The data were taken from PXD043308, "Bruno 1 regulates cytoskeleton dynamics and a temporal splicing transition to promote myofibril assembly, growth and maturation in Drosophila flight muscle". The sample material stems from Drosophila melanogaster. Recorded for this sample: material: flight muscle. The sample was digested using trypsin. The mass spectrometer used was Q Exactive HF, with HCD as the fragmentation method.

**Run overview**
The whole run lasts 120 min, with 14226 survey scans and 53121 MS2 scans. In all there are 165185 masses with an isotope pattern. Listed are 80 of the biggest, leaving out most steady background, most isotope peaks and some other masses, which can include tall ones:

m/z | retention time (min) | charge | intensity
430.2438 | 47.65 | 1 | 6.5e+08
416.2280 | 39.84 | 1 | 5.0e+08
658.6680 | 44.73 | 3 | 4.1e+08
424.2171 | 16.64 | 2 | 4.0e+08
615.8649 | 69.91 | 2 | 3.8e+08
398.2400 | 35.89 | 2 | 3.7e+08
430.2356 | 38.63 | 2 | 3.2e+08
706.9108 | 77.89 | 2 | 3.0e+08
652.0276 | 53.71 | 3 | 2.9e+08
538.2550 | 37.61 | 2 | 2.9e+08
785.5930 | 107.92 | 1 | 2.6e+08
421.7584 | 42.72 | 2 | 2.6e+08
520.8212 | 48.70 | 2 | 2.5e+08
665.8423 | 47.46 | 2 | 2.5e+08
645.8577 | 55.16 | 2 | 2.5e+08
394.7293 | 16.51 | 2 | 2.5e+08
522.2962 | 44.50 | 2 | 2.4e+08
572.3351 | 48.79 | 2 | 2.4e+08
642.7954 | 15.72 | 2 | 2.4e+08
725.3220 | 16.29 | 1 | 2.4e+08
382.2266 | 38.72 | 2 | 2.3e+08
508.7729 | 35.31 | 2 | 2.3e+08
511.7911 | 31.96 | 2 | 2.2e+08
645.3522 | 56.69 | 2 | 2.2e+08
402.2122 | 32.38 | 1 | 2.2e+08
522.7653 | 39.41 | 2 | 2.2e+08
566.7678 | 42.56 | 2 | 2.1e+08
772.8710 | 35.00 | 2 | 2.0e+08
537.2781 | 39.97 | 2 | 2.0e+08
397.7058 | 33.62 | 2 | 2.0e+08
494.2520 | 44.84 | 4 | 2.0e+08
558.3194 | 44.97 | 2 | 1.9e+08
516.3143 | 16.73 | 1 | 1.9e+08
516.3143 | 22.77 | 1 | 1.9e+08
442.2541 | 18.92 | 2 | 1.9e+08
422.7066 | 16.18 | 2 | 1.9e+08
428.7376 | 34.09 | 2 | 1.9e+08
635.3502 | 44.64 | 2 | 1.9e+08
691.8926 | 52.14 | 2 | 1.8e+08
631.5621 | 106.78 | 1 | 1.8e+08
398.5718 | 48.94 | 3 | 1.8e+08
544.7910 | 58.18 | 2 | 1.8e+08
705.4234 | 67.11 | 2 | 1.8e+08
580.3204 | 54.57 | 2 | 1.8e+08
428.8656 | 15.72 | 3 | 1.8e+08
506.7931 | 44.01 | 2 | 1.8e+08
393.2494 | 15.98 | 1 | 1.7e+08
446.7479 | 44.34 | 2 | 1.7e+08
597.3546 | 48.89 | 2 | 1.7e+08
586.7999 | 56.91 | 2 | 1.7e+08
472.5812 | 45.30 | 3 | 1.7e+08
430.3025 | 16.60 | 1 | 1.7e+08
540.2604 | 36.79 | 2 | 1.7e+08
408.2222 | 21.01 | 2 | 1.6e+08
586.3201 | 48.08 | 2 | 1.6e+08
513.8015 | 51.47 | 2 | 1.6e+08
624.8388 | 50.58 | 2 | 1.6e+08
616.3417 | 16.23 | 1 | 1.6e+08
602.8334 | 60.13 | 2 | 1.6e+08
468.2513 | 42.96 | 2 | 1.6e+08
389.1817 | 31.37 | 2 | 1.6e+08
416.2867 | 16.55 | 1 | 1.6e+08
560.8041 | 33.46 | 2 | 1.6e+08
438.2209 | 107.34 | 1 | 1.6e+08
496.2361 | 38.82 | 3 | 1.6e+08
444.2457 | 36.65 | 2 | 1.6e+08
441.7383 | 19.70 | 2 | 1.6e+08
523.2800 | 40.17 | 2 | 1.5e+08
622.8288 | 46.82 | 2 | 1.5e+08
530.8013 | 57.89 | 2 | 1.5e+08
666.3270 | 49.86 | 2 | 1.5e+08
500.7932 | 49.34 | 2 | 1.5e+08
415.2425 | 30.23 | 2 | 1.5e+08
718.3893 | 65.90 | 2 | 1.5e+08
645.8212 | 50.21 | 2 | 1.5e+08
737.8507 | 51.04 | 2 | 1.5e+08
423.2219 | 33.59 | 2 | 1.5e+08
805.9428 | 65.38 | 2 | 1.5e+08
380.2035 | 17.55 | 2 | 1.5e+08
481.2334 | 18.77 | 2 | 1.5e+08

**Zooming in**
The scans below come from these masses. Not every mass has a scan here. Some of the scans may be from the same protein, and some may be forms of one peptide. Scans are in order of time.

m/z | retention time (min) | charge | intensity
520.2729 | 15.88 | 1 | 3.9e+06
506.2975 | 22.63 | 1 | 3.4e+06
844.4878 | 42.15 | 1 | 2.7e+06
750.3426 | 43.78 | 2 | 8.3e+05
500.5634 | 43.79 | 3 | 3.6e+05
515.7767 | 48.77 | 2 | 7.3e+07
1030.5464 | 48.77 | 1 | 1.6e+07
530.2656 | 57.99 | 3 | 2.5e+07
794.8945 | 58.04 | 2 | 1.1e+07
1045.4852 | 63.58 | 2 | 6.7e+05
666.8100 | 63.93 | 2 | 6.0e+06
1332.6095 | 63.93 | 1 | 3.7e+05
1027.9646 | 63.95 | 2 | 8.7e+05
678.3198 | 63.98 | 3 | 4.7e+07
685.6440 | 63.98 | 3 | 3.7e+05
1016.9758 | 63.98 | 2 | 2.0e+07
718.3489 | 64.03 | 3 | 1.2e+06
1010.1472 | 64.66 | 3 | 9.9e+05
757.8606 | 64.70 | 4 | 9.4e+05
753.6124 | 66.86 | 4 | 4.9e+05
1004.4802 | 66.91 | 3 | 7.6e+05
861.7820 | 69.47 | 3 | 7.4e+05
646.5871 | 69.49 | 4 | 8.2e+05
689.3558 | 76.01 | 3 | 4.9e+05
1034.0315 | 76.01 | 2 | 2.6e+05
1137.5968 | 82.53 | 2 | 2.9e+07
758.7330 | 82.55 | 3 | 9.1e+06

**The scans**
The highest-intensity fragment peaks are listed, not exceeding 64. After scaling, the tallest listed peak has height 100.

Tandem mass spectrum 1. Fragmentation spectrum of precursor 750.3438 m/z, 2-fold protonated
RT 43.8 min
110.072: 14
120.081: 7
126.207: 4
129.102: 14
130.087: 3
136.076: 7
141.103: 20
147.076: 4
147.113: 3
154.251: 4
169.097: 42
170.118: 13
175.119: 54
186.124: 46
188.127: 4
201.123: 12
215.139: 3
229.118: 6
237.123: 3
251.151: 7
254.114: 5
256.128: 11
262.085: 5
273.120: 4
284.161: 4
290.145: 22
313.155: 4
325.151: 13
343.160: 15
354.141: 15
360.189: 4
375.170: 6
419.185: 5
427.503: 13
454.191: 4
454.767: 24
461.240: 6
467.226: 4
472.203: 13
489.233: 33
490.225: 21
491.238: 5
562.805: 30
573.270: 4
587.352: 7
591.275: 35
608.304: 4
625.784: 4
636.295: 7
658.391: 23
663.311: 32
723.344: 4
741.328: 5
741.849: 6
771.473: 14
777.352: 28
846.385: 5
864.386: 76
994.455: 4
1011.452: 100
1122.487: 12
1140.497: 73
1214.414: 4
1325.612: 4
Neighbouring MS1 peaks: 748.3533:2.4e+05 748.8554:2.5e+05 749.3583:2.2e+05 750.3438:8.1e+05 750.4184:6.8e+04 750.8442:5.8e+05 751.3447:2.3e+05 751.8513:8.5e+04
Assignment: SSK[Carbamidomethyl]EFSWTAEDR (confidence 90%)
Assignments: 1011.45 is y8, 864.39 is y7, 1140.50 is y9, 175.12 is y1, 591.28 is y5, 489.23 is b4, 663.31 is y10 2+, 777.35 is y6, 290.15 is y2, 490.23 is y4, 343.16 is b3-NH3, 472.20 is b4-NH3, 1122.49 is y9-H2O, 636.30 is b5, 120.08 is Imm-F, 375.17 is internal-SWT, 419.19 is y3, 846.39 is y7-H2O, 741.33 is prec-H2O 2+, 573.27 is y5-H2O, 147.08 is a2, 360.19 is b3, 1325.61 is y10, 608.30 is a5, 273.12 is y2-NH3

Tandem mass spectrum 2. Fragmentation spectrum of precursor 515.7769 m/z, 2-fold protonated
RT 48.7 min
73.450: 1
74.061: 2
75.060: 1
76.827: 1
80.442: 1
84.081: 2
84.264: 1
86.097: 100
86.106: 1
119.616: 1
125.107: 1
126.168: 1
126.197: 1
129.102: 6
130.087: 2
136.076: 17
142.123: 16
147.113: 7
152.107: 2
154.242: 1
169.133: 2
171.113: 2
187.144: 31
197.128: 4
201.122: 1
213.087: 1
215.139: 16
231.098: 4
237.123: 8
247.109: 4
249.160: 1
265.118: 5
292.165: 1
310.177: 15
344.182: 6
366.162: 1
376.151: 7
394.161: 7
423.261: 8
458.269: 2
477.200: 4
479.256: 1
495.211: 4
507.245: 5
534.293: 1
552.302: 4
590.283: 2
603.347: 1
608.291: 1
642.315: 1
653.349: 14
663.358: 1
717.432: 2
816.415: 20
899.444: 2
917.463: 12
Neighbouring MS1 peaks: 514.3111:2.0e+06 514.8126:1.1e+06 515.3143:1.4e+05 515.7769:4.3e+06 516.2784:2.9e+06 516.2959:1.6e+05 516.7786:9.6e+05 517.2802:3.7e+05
Assignment: ITYTELYK (confidence 99%)
Assignments: 86.10 is Imm-L/I, 187.14 is a2, 816.42 is y6, 136.08 is Imm-Y, 215.14 is b2, 310.18 is y2, 653.35 is y5, 917.46 is y7, 237.12 is internal-TY-CO, 423.26 is y3, 376.15 is internal-YTE-H2O, 147.11 is y1, 394.16 is internal-YTE, 344.18 is internal-TEL, 129.10 is y1-H2O, 265.12 is internal-TY, 507.25 is internal-YTEL, 247.11 is internal-TY-H2O, 197.13 is b2-H2O, 552.30 is y4, 495.21 is internal-TYTE, 231.10 is internal-TE, 74.06 is Imm-T, 130.09 is y1-NH3, 84.08 is Imm-K-NH3, 590.28 is b5-H2O, 899.44 is y7-H2O, 292.17 is y2-H2O, 608.29 is b5, 479.26 is b4, 213.09 is internal-TE-H2O, 534.29 is y4-H2O

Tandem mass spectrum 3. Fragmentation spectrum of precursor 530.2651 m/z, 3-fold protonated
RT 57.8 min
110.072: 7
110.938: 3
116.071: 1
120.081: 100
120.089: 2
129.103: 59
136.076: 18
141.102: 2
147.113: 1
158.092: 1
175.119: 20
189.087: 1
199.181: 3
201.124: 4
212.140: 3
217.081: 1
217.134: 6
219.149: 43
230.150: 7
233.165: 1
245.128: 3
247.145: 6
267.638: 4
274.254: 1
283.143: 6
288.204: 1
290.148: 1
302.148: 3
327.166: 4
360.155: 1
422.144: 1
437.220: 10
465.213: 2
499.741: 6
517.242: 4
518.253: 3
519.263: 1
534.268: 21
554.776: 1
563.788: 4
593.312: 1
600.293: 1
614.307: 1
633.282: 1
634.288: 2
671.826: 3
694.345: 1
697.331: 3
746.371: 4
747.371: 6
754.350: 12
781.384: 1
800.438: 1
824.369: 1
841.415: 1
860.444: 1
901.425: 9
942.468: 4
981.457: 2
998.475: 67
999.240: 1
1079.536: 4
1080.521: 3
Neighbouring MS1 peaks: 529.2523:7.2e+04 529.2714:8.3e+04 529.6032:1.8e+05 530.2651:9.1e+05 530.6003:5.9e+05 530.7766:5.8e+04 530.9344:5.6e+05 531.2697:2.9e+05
Assignment: FVDTKPFGYPFDR (confidence 99%)
Assignments: 120.08 is Imm-F, 998.48 is y8, 219.15 is a2, 534.27 is y4, 175.12 is y1, 136.08 is Imm-Y, 754.35 is y6, 437.22 is y3, 901.43 is y7, 230.15 is internal-TK, 247.15 is b2, 217.13 is internal-PF-CO, 499.74 is y8 2+, 267.64 is y4 2+, 517.24 is y4-NH3, 563.79 is y9 2+, 245.13 is internal-PF, 671.83 is y11 2+, 212.14 is internal-TK-H2O, 697.33 is y5, 302.15 is internal-PFG, 981.46 is y8-NH3, 465.21 is internal-PFGY, 290.15 is y2, 614.31 is y10 2+, 360.16 is internal-PFD, 519.26 is b9-H2O 2+, 158.09 is y1-NH3, 189.09 is internal-DT-CO, 217.08 is internal-DT

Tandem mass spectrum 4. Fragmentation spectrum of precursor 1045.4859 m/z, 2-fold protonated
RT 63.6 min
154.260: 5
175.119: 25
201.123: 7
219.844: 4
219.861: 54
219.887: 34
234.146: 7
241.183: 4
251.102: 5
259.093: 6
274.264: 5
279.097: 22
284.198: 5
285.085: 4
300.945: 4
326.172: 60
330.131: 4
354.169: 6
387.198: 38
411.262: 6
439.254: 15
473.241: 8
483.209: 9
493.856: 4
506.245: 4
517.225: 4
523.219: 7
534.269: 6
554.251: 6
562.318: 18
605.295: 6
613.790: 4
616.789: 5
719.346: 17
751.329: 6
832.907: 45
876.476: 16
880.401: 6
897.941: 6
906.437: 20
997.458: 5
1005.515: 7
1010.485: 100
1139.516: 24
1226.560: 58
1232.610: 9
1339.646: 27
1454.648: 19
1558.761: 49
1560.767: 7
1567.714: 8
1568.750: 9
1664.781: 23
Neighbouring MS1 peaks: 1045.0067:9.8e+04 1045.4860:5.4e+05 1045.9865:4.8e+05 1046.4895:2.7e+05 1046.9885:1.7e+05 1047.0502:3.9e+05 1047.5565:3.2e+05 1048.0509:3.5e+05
Assignment: YDFPLDISEPH[Carbamidomethyl]NAFPDR (confidence 75%); other (confidence 25%)
Assignments: 1010.49 is y8, 326.17 is internal-PLD, 1226.56 is y10, 832.91 is y14 2+, 387.20 is y3, 1339.65 is y11, 175.12 is y1, 1139.52 is y9, 1664.78 is y14, 279.10 is b2, 906.44 is y15 2+, 1454.65 is y12, 719.35 is y6, 439.25 is internal-PLDI, 473.24 is internal-DFPL, 201.12 is internal-IS, 523.22 is b4, 605.30 is y5, 534.27 is y4, 897.94 is y15-NH3 2+, 751.33 is b6, 251.10 is a2, 613.79 is y10 2+

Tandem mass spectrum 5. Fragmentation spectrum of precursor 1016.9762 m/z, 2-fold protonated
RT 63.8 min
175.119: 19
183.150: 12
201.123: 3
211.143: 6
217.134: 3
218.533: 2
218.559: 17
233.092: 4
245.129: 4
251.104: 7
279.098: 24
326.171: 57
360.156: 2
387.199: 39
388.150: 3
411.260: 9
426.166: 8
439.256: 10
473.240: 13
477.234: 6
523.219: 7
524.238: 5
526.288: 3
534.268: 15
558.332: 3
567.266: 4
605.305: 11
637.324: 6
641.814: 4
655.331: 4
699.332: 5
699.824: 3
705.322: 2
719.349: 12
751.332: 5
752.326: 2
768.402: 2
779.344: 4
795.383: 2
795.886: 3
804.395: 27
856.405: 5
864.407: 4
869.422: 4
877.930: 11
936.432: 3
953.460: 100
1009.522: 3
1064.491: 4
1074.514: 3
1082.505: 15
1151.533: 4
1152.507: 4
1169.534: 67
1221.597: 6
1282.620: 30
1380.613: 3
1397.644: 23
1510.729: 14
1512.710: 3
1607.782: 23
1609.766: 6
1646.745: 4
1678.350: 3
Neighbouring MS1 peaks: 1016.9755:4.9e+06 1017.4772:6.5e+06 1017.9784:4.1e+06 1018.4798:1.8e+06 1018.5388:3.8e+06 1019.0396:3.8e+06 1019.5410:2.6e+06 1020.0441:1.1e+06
Assignment: YDFPLDISEPHNAFPDR (confidence 99%)
Assignments: 953.46 is y8, 1169.53 is y10, 326.17 is internal-PLD, 387.20 is y3, 1282.62 is y11, 804.40 is y14 2+, 279.10 is b2, 1607.78 is y14, 1397.64 is y12, 175.12 is y1, 1082.51 is y9, 534.27 is y4, 1510.73 is y13, 473.24 is internal-DFPL, 183.15 is internal-PL-CO, 719.35 is y6, 877.93 is y15 2+, 605.31 is y5, 439.26 is internal-PLDI, 426.17 is b3, 251.10 is a2, 523.22 is b4, 211.14 is internal-PL, 477.23 is y8 2+, 751.33 is b6, 699.33 is y12 2+, 856.41 is y7, 655.33 is internal-PLDISE, 245.13 is internal-FP, 1151.53 is y10-H2O, 1064.49 is y9-H2O, 864.41 is b7, 1152.51 is y10-NH3, 567.27 is internal-PHNAF, 869.42 is y15-NH3 2+, 641.81 is y11 2+, 1646.75 is b14, 936.43 is y8-NH3, 526.29 is internal-PLDIS, 1380.61 is y12-NH3, 217.13 is internal-FP-CO, 201.12 is internal-IS, 795.89 is y14-NH3 2+, 795.38 is y14-H2O 2+, 360.16 is internal-DFP

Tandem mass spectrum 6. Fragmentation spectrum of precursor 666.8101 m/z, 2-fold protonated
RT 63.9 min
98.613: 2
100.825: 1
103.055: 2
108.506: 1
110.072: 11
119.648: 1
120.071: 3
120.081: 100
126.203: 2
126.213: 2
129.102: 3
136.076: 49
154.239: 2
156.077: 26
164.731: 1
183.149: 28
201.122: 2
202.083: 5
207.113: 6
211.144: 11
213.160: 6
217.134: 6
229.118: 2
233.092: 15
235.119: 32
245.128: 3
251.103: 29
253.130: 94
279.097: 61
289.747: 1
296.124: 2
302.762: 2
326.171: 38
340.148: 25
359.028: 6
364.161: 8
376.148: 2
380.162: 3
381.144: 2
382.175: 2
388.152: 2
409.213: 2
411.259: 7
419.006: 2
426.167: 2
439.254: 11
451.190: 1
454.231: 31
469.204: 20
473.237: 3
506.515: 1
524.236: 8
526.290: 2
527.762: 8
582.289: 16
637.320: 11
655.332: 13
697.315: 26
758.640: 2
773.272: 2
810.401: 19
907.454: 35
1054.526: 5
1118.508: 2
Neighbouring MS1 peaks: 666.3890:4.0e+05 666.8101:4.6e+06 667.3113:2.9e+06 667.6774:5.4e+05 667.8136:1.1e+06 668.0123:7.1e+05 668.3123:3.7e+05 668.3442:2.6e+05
Relative to scan 5, this peptide measures about 700.33 Da lighter. Recurring here: that scan's b2 and b3. Shifted by that mass: that scan's y7 to 156.08 (y1 here), y8 to 253.13 (y2 here), y9 to 382.18 (y3 here), y10 to 469.20 (y4 here), y11 to 582.29 (y5 here).
Assignment: YDFPLDISEPH (confidence 99%)
Assignments: 120.08 is Imm-F, 253.13 is y2, 279.10 is b2, 136.08 is Imm-Y, 326.17 is internal-PLD, 907.45 is y8, 235.12 is y2-H2O, 454.23 is y8 2+, 251.10 is a2, 183.15 is internal-PL-CO, 697.32 is y6, 156.08 is y1, 469.20 is y4, 810.40 is y7, 582.29 is y5, 655.33 is internal-PLDISE, 110.07 is Imm-H, 211.14 is internal-PL, 439.25 is internal-PLDI, 527.76 is y9 2+, 364.16 is y3-H2O, 217.13 is internal-FP-CO, 1054.53 is y9, 245.13 is internal-FP, 473.24 is internal-DFPL, 526.29 is internal-PLDIS, 201.12 is internal-IS, 229.12 is internal-LD, 426.17 is b3, 382.18 is y3, 451.19 is y4-H2O

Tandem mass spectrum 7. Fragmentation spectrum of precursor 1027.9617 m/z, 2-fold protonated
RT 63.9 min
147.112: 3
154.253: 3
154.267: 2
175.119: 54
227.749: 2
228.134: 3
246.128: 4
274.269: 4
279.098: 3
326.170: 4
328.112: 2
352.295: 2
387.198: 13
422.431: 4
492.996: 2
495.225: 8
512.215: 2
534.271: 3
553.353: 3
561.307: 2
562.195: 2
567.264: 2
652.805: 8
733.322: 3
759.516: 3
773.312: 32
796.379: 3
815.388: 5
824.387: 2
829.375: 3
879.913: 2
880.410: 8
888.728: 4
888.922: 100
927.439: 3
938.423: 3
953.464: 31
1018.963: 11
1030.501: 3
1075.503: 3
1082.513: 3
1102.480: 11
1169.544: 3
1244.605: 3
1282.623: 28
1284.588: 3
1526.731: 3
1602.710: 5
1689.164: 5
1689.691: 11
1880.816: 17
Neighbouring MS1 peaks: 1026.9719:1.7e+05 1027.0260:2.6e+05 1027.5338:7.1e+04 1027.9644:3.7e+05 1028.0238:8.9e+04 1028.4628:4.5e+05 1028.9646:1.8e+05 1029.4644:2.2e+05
Compared with scan 5, the neutral mass is about 21.97 Da heavier. Shared peaks include that scan's b2, y1, y3, y4, y8, y9, y10 and y11. Moved by the same mass, divided by the ion's charge: scan 5's b6 to 773.31, y14 2+ to 815.39, y15 2+ to 888.92.
Assignment: YDFPLDISEPHNAFPDR, carrying a sodium ion in place of a proton (+21.982 Da) at an undetermined site (confidence 90%)
Assignments: 888.92 is y15 2+, 175.12 is y1, 773.31 is b6, 953.46 is y8, 1282.62 is y11, 1880.82 is b16, 387.20 is y3, 1018.96 is prec-H2O 2+, 1102.48 is b9, 880.41 is y15-NH3 2+, 495.23 is internal-FPLD[Cation:Na], 815.39 is y14 2+, 279.10 is b2, 1169.54 is y10, 1082.51 is y9, 534.27 is y4, 879.91 is y15-H2O 2+

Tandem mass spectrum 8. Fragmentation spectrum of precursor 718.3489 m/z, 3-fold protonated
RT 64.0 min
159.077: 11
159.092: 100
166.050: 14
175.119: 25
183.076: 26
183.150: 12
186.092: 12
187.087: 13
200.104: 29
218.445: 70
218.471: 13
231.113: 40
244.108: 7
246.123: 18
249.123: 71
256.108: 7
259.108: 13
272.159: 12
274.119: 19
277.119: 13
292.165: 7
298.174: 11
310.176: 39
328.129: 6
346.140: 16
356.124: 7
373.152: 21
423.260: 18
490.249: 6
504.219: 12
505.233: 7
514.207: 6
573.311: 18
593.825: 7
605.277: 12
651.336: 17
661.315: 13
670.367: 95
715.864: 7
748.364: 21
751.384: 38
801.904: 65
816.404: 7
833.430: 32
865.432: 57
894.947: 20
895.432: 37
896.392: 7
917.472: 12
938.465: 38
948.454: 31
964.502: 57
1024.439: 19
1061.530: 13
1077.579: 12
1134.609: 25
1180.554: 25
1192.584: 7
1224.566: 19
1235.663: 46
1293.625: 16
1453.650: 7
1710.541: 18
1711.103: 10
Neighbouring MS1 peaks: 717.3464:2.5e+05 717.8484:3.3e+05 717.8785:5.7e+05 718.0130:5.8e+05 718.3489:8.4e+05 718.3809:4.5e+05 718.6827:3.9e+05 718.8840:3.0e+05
Assignment: EFSWTAEDRITYTELYK as its M+1 isotope (confidence 99%)
Assignments: 159.09 is Imm-W, 249.12 is a2, 801.90 is y13 2+, 310.18 is y2, 751.38 is y12 2+, 938.47 is y15 2+, 894.95 is y14 2+, 423.26 is y3, 651.34 is y10 2+, 346.14 is b3-H2O, 259.11 is b2-H2O, 277.12 is b2, 917.47 is y7, 593.83 is y9 2+, 292.17 is y2-H2O, 816.40 is y6, 715.86 is y11 2+

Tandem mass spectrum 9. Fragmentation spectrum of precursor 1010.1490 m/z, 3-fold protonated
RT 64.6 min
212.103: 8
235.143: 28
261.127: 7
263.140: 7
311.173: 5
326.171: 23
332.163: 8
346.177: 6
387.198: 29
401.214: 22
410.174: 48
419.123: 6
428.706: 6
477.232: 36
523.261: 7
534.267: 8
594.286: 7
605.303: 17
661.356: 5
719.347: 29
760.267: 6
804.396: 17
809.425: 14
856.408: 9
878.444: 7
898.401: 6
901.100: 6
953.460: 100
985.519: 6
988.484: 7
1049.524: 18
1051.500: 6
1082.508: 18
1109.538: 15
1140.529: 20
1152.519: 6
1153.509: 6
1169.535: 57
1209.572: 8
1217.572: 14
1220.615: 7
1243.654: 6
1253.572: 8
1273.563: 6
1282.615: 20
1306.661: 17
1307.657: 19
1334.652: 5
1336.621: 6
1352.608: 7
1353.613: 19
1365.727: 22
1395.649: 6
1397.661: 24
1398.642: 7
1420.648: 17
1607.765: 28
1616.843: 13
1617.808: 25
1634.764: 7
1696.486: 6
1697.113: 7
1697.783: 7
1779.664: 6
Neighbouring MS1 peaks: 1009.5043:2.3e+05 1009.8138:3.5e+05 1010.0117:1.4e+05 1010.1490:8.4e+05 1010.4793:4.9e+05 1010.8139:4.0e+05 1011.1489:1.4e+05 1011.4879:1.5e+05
Assignment: YVM[Oxidation]LASEGKYDFPLDISEPHNAFPDR as its M+1 isotope (confidence 99%)
Assignments: 953.46 is y8, 1169.54 is y10, 410.17 is b3, 477.23 is y8 2+, 719.35 is y6, 387.20 is y3, 235.14 is a2, 1607.77 is y14, 1397.66 is y12, 326.17 is internal-PLD, 1140.53 is b10-H2O, 1282.62 is y11, 1082.51 is y9, 1420.65 is b12, 804.40 is y14 2+, 605.30 is y5, 1109.54 is y19 2+, 1217.57 is y21 2+, 856.41 is y7, 332.16 is internal-M[Oxidation]LA, 1209.57 is b11-CH4SO, 534.27 is y4, 261.13 is internal-M[Oxidation]L, 594.29 is b5, 263.14 is b2, 523.26 is b4, 988.48 is prec-CH4SO 3+, 428.71 is y7 2+, 1152.52 is y10-NH3, 1273.56 is b11, 346.18 is b3-CH4SO

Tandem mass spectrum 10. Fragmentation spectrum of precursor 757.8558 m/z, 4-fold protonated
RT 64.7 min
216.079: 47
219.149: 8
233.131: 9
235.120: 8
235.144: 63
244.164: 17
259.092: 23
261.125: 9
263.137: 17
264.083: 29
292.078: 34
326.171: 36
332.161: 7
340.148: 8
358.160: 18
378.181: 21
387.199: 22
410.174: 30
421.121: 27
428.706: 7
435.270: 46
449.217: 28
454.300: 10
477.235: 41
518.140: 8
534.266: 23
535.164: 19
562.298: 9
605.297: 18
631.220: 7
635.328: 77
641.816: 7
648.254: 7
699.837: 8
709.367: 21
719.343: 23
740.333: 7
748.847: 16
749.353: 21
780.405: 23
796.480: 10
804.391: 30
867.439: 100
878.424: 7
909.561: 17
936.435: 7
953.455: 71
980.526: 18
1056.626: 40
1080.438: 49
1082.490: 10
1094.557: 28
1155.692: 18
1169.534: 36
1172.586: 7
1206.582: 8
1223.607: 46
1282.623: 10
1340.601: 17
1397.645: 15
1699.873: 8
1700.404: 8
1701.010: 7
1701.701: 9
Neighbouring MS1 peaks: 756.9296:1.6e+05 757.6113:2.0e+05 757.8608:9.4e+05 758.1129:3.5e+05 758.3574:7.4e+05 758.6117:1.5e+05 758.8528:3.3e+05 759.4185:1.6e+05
Assignment: YVM[Oxidation]LASEGKYDFPLDISEPHNAFPDR as its M+1 isotope (confidence 90%)
Assignments: 953.46 is y8, 235.14 is a2, 477.24 is y8 2+, 326.17 is internal-PLD, 1169.53 is y10, 410.17 is b3, 804.39 is y14 2+, 1094.56 is b10-CH4SO, 534.27 is y4, 719.34 is y6, 387.20 is y3, 605.30 is y5, 263.14 is b2, 1397.65 is y12, 1082.49 is y9, 1282.62 is y11, 428.71 is y7 2+, 936.44 is y8-NH3, 332.16 is internal-M[Oxidation]LA, 641.82 is y11 2+

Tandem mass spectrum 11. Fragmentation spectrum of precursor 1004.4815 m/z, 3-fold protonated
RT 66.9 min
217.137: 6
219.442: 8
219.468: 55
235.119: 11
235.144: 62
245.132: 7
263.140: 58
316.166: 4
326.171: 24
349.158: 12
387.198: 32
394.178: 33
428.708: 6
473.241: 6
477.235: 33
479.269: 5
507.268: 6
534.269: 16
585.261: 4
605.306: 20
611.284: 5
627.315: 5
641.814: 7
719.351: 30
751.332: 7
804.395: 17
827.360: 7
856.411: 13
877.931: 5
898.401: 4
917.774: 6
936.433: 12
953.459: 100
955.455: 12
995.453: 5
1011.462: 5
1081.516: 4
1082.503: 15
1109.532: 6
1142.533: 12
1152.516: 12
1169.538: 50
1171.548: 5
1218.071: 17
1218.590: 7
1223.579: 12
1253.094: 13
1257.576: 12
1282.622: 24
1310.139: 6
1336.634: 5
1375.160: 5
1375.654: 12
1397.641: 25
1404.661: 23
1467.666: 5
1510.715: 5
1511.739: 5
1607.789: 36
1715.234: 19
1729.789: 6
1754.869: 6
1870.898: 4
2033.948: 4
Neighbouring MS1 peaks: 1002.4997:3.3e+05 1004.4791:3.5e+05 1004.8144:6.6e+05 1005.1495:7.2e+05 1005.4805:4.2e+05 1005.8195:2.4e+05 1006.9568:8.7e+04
Relative to scan 5, the neutral mass is about 978.48 Da heavier. The peaks in common include that scan's y10, y11, y11 2+, y12, y13, y14, y14 2+ and y15 2+. Shifted by that mass: that scan's b2 to 1257.58 (b11 here), b3 to 1404.66 (b12 here).
Assignment: YVMLASEGKYDFPLDISEPHNAFPDR (confidence 99%)
Assignments: 953.46 is y8, 235.14 is a2, 263.14 is b2, 1169.54 is y10, 1607.79 is y14, 477.24 is y8 2+, 394.18 is b3, 387.20 is y3, 719.35 is y6, 1397.64 is y12, 326.17 is internal-PLD, 1282.62 is y11, 1404.66 is b12, 605.31 is y5, 804.40 is y14 2+, 534.27 is y4, 1082.50 is y9, 1253.09 is y22 2+, 856.41 is y7, 1152.52 is y10-NH3, 1257.58 is b11, 1375.65 is y24 2+ isotope, 936.43 is y8-NH3, 235.12 is internal-PH, 641.81 is y11 2+, 245.13 is b2-H2O, 1754.87 is y15, 1109.53 is y19 2+, 507.27 is b4, 428.71 is y7 2+, 473.24 is internal-DFPL, 1375.16 is y24 2+, 877.93 is y15 2+, 1510.72 is y13, 479.27 is a4, 316.17 is internal-AFP

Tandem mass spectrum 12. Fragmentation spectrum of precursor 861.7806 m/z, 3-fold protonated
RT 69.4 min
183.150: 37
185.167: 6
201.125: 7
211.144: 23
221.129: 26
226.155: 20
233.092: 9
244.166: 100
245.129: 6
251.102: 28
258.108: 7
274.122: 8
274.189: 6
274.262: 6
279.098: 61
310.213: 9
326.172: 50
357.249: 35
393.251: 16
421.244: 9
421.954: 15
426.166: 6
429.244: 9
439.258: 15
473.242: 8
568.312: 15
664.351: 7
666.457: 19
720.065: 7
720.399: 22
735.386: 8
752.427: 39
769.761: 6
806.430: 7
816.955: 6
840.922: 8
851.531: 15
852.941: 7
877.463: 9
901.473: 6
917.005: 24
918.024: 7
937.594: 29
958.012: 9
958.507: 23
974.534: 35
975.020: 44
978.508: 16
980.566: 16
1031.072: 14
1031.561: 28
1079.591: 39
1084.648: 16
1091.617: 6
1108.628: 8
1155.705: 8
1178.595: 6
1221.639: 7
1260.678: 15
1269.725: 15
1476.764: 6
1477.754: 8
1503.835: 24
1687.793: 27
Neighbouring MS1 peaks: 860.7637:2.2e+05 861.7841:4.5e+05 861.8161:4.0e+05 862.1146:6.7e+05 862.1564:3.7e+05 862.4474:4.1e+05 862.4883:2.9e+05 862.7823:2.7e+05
Relative to scan 5, this peptide measures about 550.38 Da heavier. Shared peaks include that scan's b2 and b3. Moved by the same mass: scan 5's y3 to 937.59 (y8 here), y4 to 1084.65 (y9 here), y5 to 1155.71 (y10 here), y6 to 1269.73 (y11 here), y8 to 1503.84 (y13 here).
Assignment: YDFPLDISEPHNAFPDRLVLPK (confidence 99%)
Assignments: 244.17 is y2, 279.10 is b2, 326.17 is internal-PLD, 752.43 is y13 2+, 1079.59 is y19 2+, 183.15 is internal-PL-CO, 357.25 is y3, 974.53 is y17 2+, 937.59 is y8, 251.10 is a2, 1503.84 is y13, 917.01 is y16 2+, 211.14 is internal-PL, 226.16 is y2-H2O, 1084.65 is y9, 1269.73 is y11, 439.26 is internal-PLDI, 1031.07 is y18 2+, 310.21 is internal-VLP, 473.24 is internal-DFPL, 1155.71 is y10, 201.13 is internal-IS, 720.07 is y19 3+, 245.13 is internal-FP, 426.17 is b3, 816.96 is y14 2+

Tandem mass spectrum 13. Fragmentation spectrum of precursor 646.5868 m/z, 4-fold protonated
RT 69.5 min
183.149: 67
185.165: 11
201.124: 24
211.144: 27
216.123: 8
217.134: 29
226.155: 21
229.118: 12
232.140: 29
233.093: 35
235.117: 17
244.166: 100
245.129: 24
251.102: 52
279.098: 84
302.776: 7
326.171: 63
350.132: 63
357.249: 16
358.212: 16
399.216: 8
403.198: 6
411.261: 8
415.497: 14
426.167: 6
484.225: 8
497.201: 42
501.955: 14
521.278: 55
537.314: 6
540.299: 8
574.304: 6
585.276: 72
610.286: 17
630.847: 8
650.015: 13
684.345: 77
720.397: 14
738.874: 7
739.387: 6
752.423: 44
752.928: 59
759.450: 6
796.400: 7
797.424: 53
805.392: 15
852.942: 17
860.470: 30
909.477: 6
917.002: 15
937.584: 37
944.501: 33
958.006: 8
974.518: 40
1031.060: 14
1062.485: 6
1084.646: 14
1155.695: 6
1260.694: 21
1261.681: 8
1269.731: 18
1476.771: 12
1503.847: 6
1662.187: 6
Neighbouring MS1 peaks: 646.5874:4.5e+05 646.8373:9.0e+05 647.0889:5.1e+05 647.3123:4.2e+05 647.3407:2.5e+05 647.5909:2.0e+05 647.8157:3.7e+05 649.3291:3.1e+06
Same neutral mass as scan 12, in a different charge state and at about the same time. Shared peaks include scan 12's y9, y10, y11, y13, y13 2+, y16 2+, y17 2+ and y18 2+.
Assignment: YDFPLDISEPHNAFPDRLVLPK (confidence 99%)
Assignments: 244.17 is y2, 279.10 is b2, 326.17 is internal-PLD, 752.93 is y13 2+ isotope, 251.10 is a2, 752.42 is y13 2+, 974.52 is y17 2+, 937.58 is y8, 860.47 is y15 2+, 226.16 is y2-H2O, 1269.73 is y11, 357.25 is y3, 358.21 is internal-FPL, 917.00 is y16 2+, 1084.65 is y9, 501.96 is y13 3+, 1031.06 is y18 2+, 650.02 is y17 3+, 540.30 is y19 4+, 426.17 is b3, 1155.70 is y10, 1062.49 is b9-H2O, 1503.85 is y13

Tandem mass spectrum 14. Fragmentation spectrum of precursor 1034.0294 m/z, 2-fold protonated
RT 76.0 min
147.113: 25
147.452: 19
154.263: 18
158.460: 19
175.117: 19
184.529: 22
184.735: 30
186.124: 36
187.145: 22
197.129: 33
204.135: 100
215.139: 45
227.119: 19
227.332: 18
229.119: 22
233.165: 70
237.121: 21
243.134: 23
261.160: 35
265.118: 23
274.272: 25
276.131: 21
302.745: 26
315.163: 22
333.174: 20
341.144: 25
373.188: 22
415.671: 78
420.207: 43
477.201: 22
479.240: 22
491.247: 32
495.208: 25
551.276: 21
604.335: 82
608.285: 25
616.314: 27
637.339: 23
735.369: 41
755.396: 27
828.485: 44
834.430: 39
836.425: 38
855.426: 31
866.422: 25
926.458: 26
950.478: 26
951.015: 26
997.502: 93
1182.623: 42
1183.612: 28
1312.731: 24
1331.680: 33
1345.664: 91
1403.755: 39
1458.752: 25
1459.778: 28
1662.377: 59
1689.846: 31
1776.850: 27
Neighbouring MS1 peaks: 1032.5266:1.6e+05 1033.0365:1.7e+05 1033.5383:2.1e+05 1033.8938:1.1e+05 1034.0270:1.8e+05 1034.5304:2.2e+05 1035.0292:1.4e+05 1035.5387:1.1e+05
Compared with scan 2, the neutral mass is about 1036.50 Da heavier. The peaks in common include scan 2's b2, b5 and y1. Moved by the same mass: scan 2's y3 to 1459.78 (y12 here), y5 to 1689.85 (y14 here).
Assignment: ITYTELYK[Carboxymethyl]YVMLASEGK (confidence 75%); other (confidence 25%)
Assignments: 204.14 is y2, 997.50 is y9, 604.34 is y6, 215.14 is b2, 420.21 is y4, 735.37 is y7, 834.43 is y8, 836.43 is y14-H2O 2+, 186.12 is y2-H2O, 197.13 is b2-H2O, 491.25 is y5, 1689.85 is y14, 1459.78 is y12, 1183.61 is y10, 866.42 is b7-H2O, 495.21 is internal-TYTE, 147.11 is y1, 608.29 is b5, 315.16 is y3-H2O, 187.15 is a2, 333.17 is y3

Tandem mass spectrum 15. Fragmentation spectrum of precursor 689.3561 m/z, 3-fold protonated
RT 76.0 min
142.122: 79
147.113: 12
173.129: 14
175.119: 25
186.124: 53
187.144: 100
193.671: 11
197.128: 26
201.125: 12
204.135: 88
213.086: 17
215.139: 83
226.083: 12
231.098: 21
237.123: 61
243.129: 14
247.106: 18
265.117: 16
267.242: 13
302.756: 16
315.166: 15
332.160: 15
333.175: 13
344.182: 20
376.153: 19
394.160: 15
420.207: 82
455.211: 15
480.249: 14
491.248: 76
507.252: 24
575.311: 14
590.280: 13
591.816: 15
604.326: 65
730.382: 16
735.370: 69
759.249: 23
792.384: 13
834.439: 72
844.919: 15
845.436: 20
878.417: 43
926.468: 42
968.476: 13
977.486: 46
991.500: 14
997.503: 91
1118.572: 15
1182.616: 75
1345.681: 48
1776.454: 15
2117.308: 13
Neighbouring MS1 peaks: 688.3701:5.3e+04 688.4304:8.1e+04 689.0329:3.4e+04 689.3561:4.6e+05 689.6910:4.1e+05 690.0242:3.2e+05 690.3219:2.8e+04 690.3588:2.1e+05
Relative to scan 2, this peptide measures about 1035.51 Da heavier. Shared peaks include scan 2's b2 and y1. Moved by the same mass: scan 2's y2 to 1345.68 (y11 here).
Assignment: ITYTELYK[Carbamidomethyl]YVMLASEGK (confidence 90%)
Assignments: 187.14 is a2, 997.50 is y9, 204.14 is y2, 215.14 is b2, 420.21 is y4, 491.25 is y5, 1182.62 is y10, 834.44 is y8, 735.37 is y7, 604.33 is y6, 237.12 is y5-H2O 2+, 186.12 is y2-H2O, 1345.68 is y11, 926.47 is y15 2+, 197.13 is b2-H2O, 231.10 is internal-TE, 344.18 is internal-TEL, 376.15 is internal-YTE-H2O, 247.11 is internal-TY-H2O, 213.09 is internal-TE-H2O, 265.12 is internal-TY, 844.92 is y14 2+, 394.16 is internal-YTE, 591.82 is y10 2+, 315.17 is y3-H2O, 968.48 is y16-NH3 2+, 333.18 is y3, 590.28 is b5-H2O, 147.11 is y1

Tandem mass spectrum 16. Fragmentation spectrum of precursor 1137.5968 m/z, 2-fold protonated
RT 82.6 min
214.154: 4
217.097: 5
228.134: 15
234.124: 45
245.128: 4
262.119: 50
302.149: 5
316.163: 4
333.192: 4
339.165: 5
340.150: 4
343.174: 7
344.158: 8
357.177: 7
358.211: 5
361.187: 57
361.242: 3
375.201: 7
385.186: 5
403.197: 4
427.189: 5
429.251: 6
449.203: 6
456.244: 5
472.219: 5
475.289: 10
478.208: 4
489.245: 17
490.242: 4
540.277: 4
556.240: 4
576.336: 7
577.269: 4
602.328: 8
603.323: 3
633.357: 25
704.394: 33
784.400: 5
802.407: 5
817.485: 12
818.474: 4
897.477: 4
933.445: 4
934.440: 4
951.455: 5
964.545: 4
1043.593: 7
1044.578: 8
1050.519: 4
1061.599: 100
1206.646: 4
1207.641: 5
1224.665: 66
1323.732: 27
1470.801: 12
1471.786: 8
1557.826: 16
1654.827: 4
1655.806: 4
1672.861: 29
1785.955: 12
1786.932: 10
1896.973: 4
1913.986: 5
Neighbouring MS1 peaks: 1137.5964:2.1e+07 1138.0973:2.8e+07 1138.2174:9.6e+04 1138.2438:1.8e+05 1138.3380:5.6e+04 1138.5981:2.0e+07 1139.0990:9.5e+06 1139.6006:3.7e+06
Assignment: NFVQIDSFVYPFIAGTNTIK (confidence 99%)
Assignments: 1061.60 is y10, 1224.67 is y11, 361.19 is b3, 262.12 is b2, 234.12 is a2, 704.39 is y7, 1672.86 is y15, 1323.73 is y12, 633.36 is y6, 489.25 is b4, 1557.83 is y14, 228.13 is internal-VQ, 1470.80 is y13, 817.49 is y8, 1785.96 is y16, 475.29 is y4, 602.33 is b5, 344.16 is b3-NH3, 1044.58 is y10-NH3, 375.20 is internal-FVQ, 357.18 is internal-QID, 1043.59 is y10-H2O, 343.17 is b3-H2O, 576.34 is y5, 429.25 is internal-PFIA, 449.20 is internal-DSFV, 1207.64 is y11-NH3, 358.21 is internal-PFI, 472.22 is b4-NH3, 1913.99 is y17, 456.24 is internal-VQID, 951.46 is b8, 1206.65 is y11-H2O, 245.13 is internal-PF, 964.55 is y9, 1050.52 is b9, 934.44 is b8-NH3, 933.45 is b8-H2O, 333.19 is a3, 1896.97 is y17-NH3, 361.24 is y3

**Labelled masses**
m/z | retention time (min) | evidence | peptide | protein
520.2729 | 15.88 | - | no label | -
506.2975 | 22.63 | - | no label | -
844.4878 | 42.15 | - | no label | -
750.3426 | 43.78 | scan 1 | SSK[Carbamidomethyl]EFSWTAEDR | Lsp1gamma
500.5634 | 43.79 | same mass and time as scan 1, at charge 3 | SSK[Carbamidomethyl]EFSWTAEDR | Lsp1gamma
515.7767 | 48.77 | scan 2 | ITYTELYK | Lsp1gamma
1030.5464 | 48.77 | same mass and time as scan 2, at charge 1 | ITYTELYK | Lsp1gamma
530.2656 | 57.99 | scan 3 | FVDTKPFGYPFDR | Lsp1gamma
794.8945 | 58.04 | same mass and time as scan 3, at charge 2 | FVDTKPFGYPFDR | Lsp1gamma
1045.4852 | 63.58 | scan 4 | YDFPLDISEPH[Carbamidomethyl]NAFPDR (uncertain) | Lsp1gamma, if the peptide is right
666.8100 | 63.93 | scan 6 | YDFPLDISEPH | Lsp1gamma (or a close relative)
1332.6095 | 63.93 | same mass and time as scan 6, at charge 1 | YDFPLDISEPH | Lsp1gamma (or a close relative)
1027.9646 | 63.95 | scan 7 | YDFPLDISEPHNAFPDR plus a sodium ion in place of a proton (+21.982 Da), site not determined | Lsp1gamma
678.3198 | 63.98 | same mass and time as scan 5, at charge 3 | YDFPLDISEPHNAFPDR | Lsp1gamma
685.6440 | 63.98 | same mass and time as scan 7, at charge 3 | YDFPLDISEPHNAFPDR plus a sodium ion in place of a proton (+21.982 Da), site not determined | Lsp1gamma
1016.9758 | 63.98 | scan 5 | YDFPLDISEPHNAFPDR | Lsp1gamma
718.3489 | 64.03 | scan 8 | EFSWTAEDRITYTELYK as its M+1 isotope | Lsp1gamma
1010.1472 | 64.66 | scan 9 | YVM[Oxidation]LASEGKYDFPLDISEPHNAFPDR as its M+1 isotope | Lsp1gamma
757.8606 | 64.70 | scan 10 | YVM[Oxidation]LASEGKYDFPLDISEPHNAFPDR as its M+1 isotope | Lsp1gamma
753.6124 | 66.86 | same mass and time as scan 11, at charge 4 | YVMLASEGKYDFPLDISEPHNAFPDR | Lsp1gamma
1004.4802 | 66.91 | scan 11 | YVMLASEGKYDFPLDISEPHNAFPDR | Lsp1gamma
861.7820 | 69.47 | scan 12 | YDFPLDISEPHNAFPDRLVLPK | Lsp1gamma
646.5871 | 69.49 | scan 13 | YDFPLDISEPHNAFPDRLVLPK | Lsp1gamma
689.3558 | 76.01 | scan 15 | ITYTELYK[Carbamidomethyl]YVMLASEGK | Lsp1gamma
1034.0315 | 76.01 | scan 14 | ITYTELYK[Carboxymethyl]YVMLASEGK (uncertain) | Lsp1gamma, if the peptide is right
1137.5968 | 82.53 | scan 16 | NFVQIDSFVYPFIAGTNTIK | Lsp1gamma
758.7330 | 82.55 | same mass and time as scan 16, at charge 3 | NFVQIDSFVYPFIAGTNTIK | Lsp1gamma

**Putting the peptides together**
- Scans 1, 2, 3, 5, 6, 7, 8, 9, 10, 11, 12, 13, 15 and 16: 10 peptides of Larval serum protein 1 gamma chain (Lsp1gamma, P11997). These scans cover residues 603-622, 624-674 and 715-727 of its 772 residues. 1 of the peptides could also come from a close relative. Scans 4 and 14 may belong here too.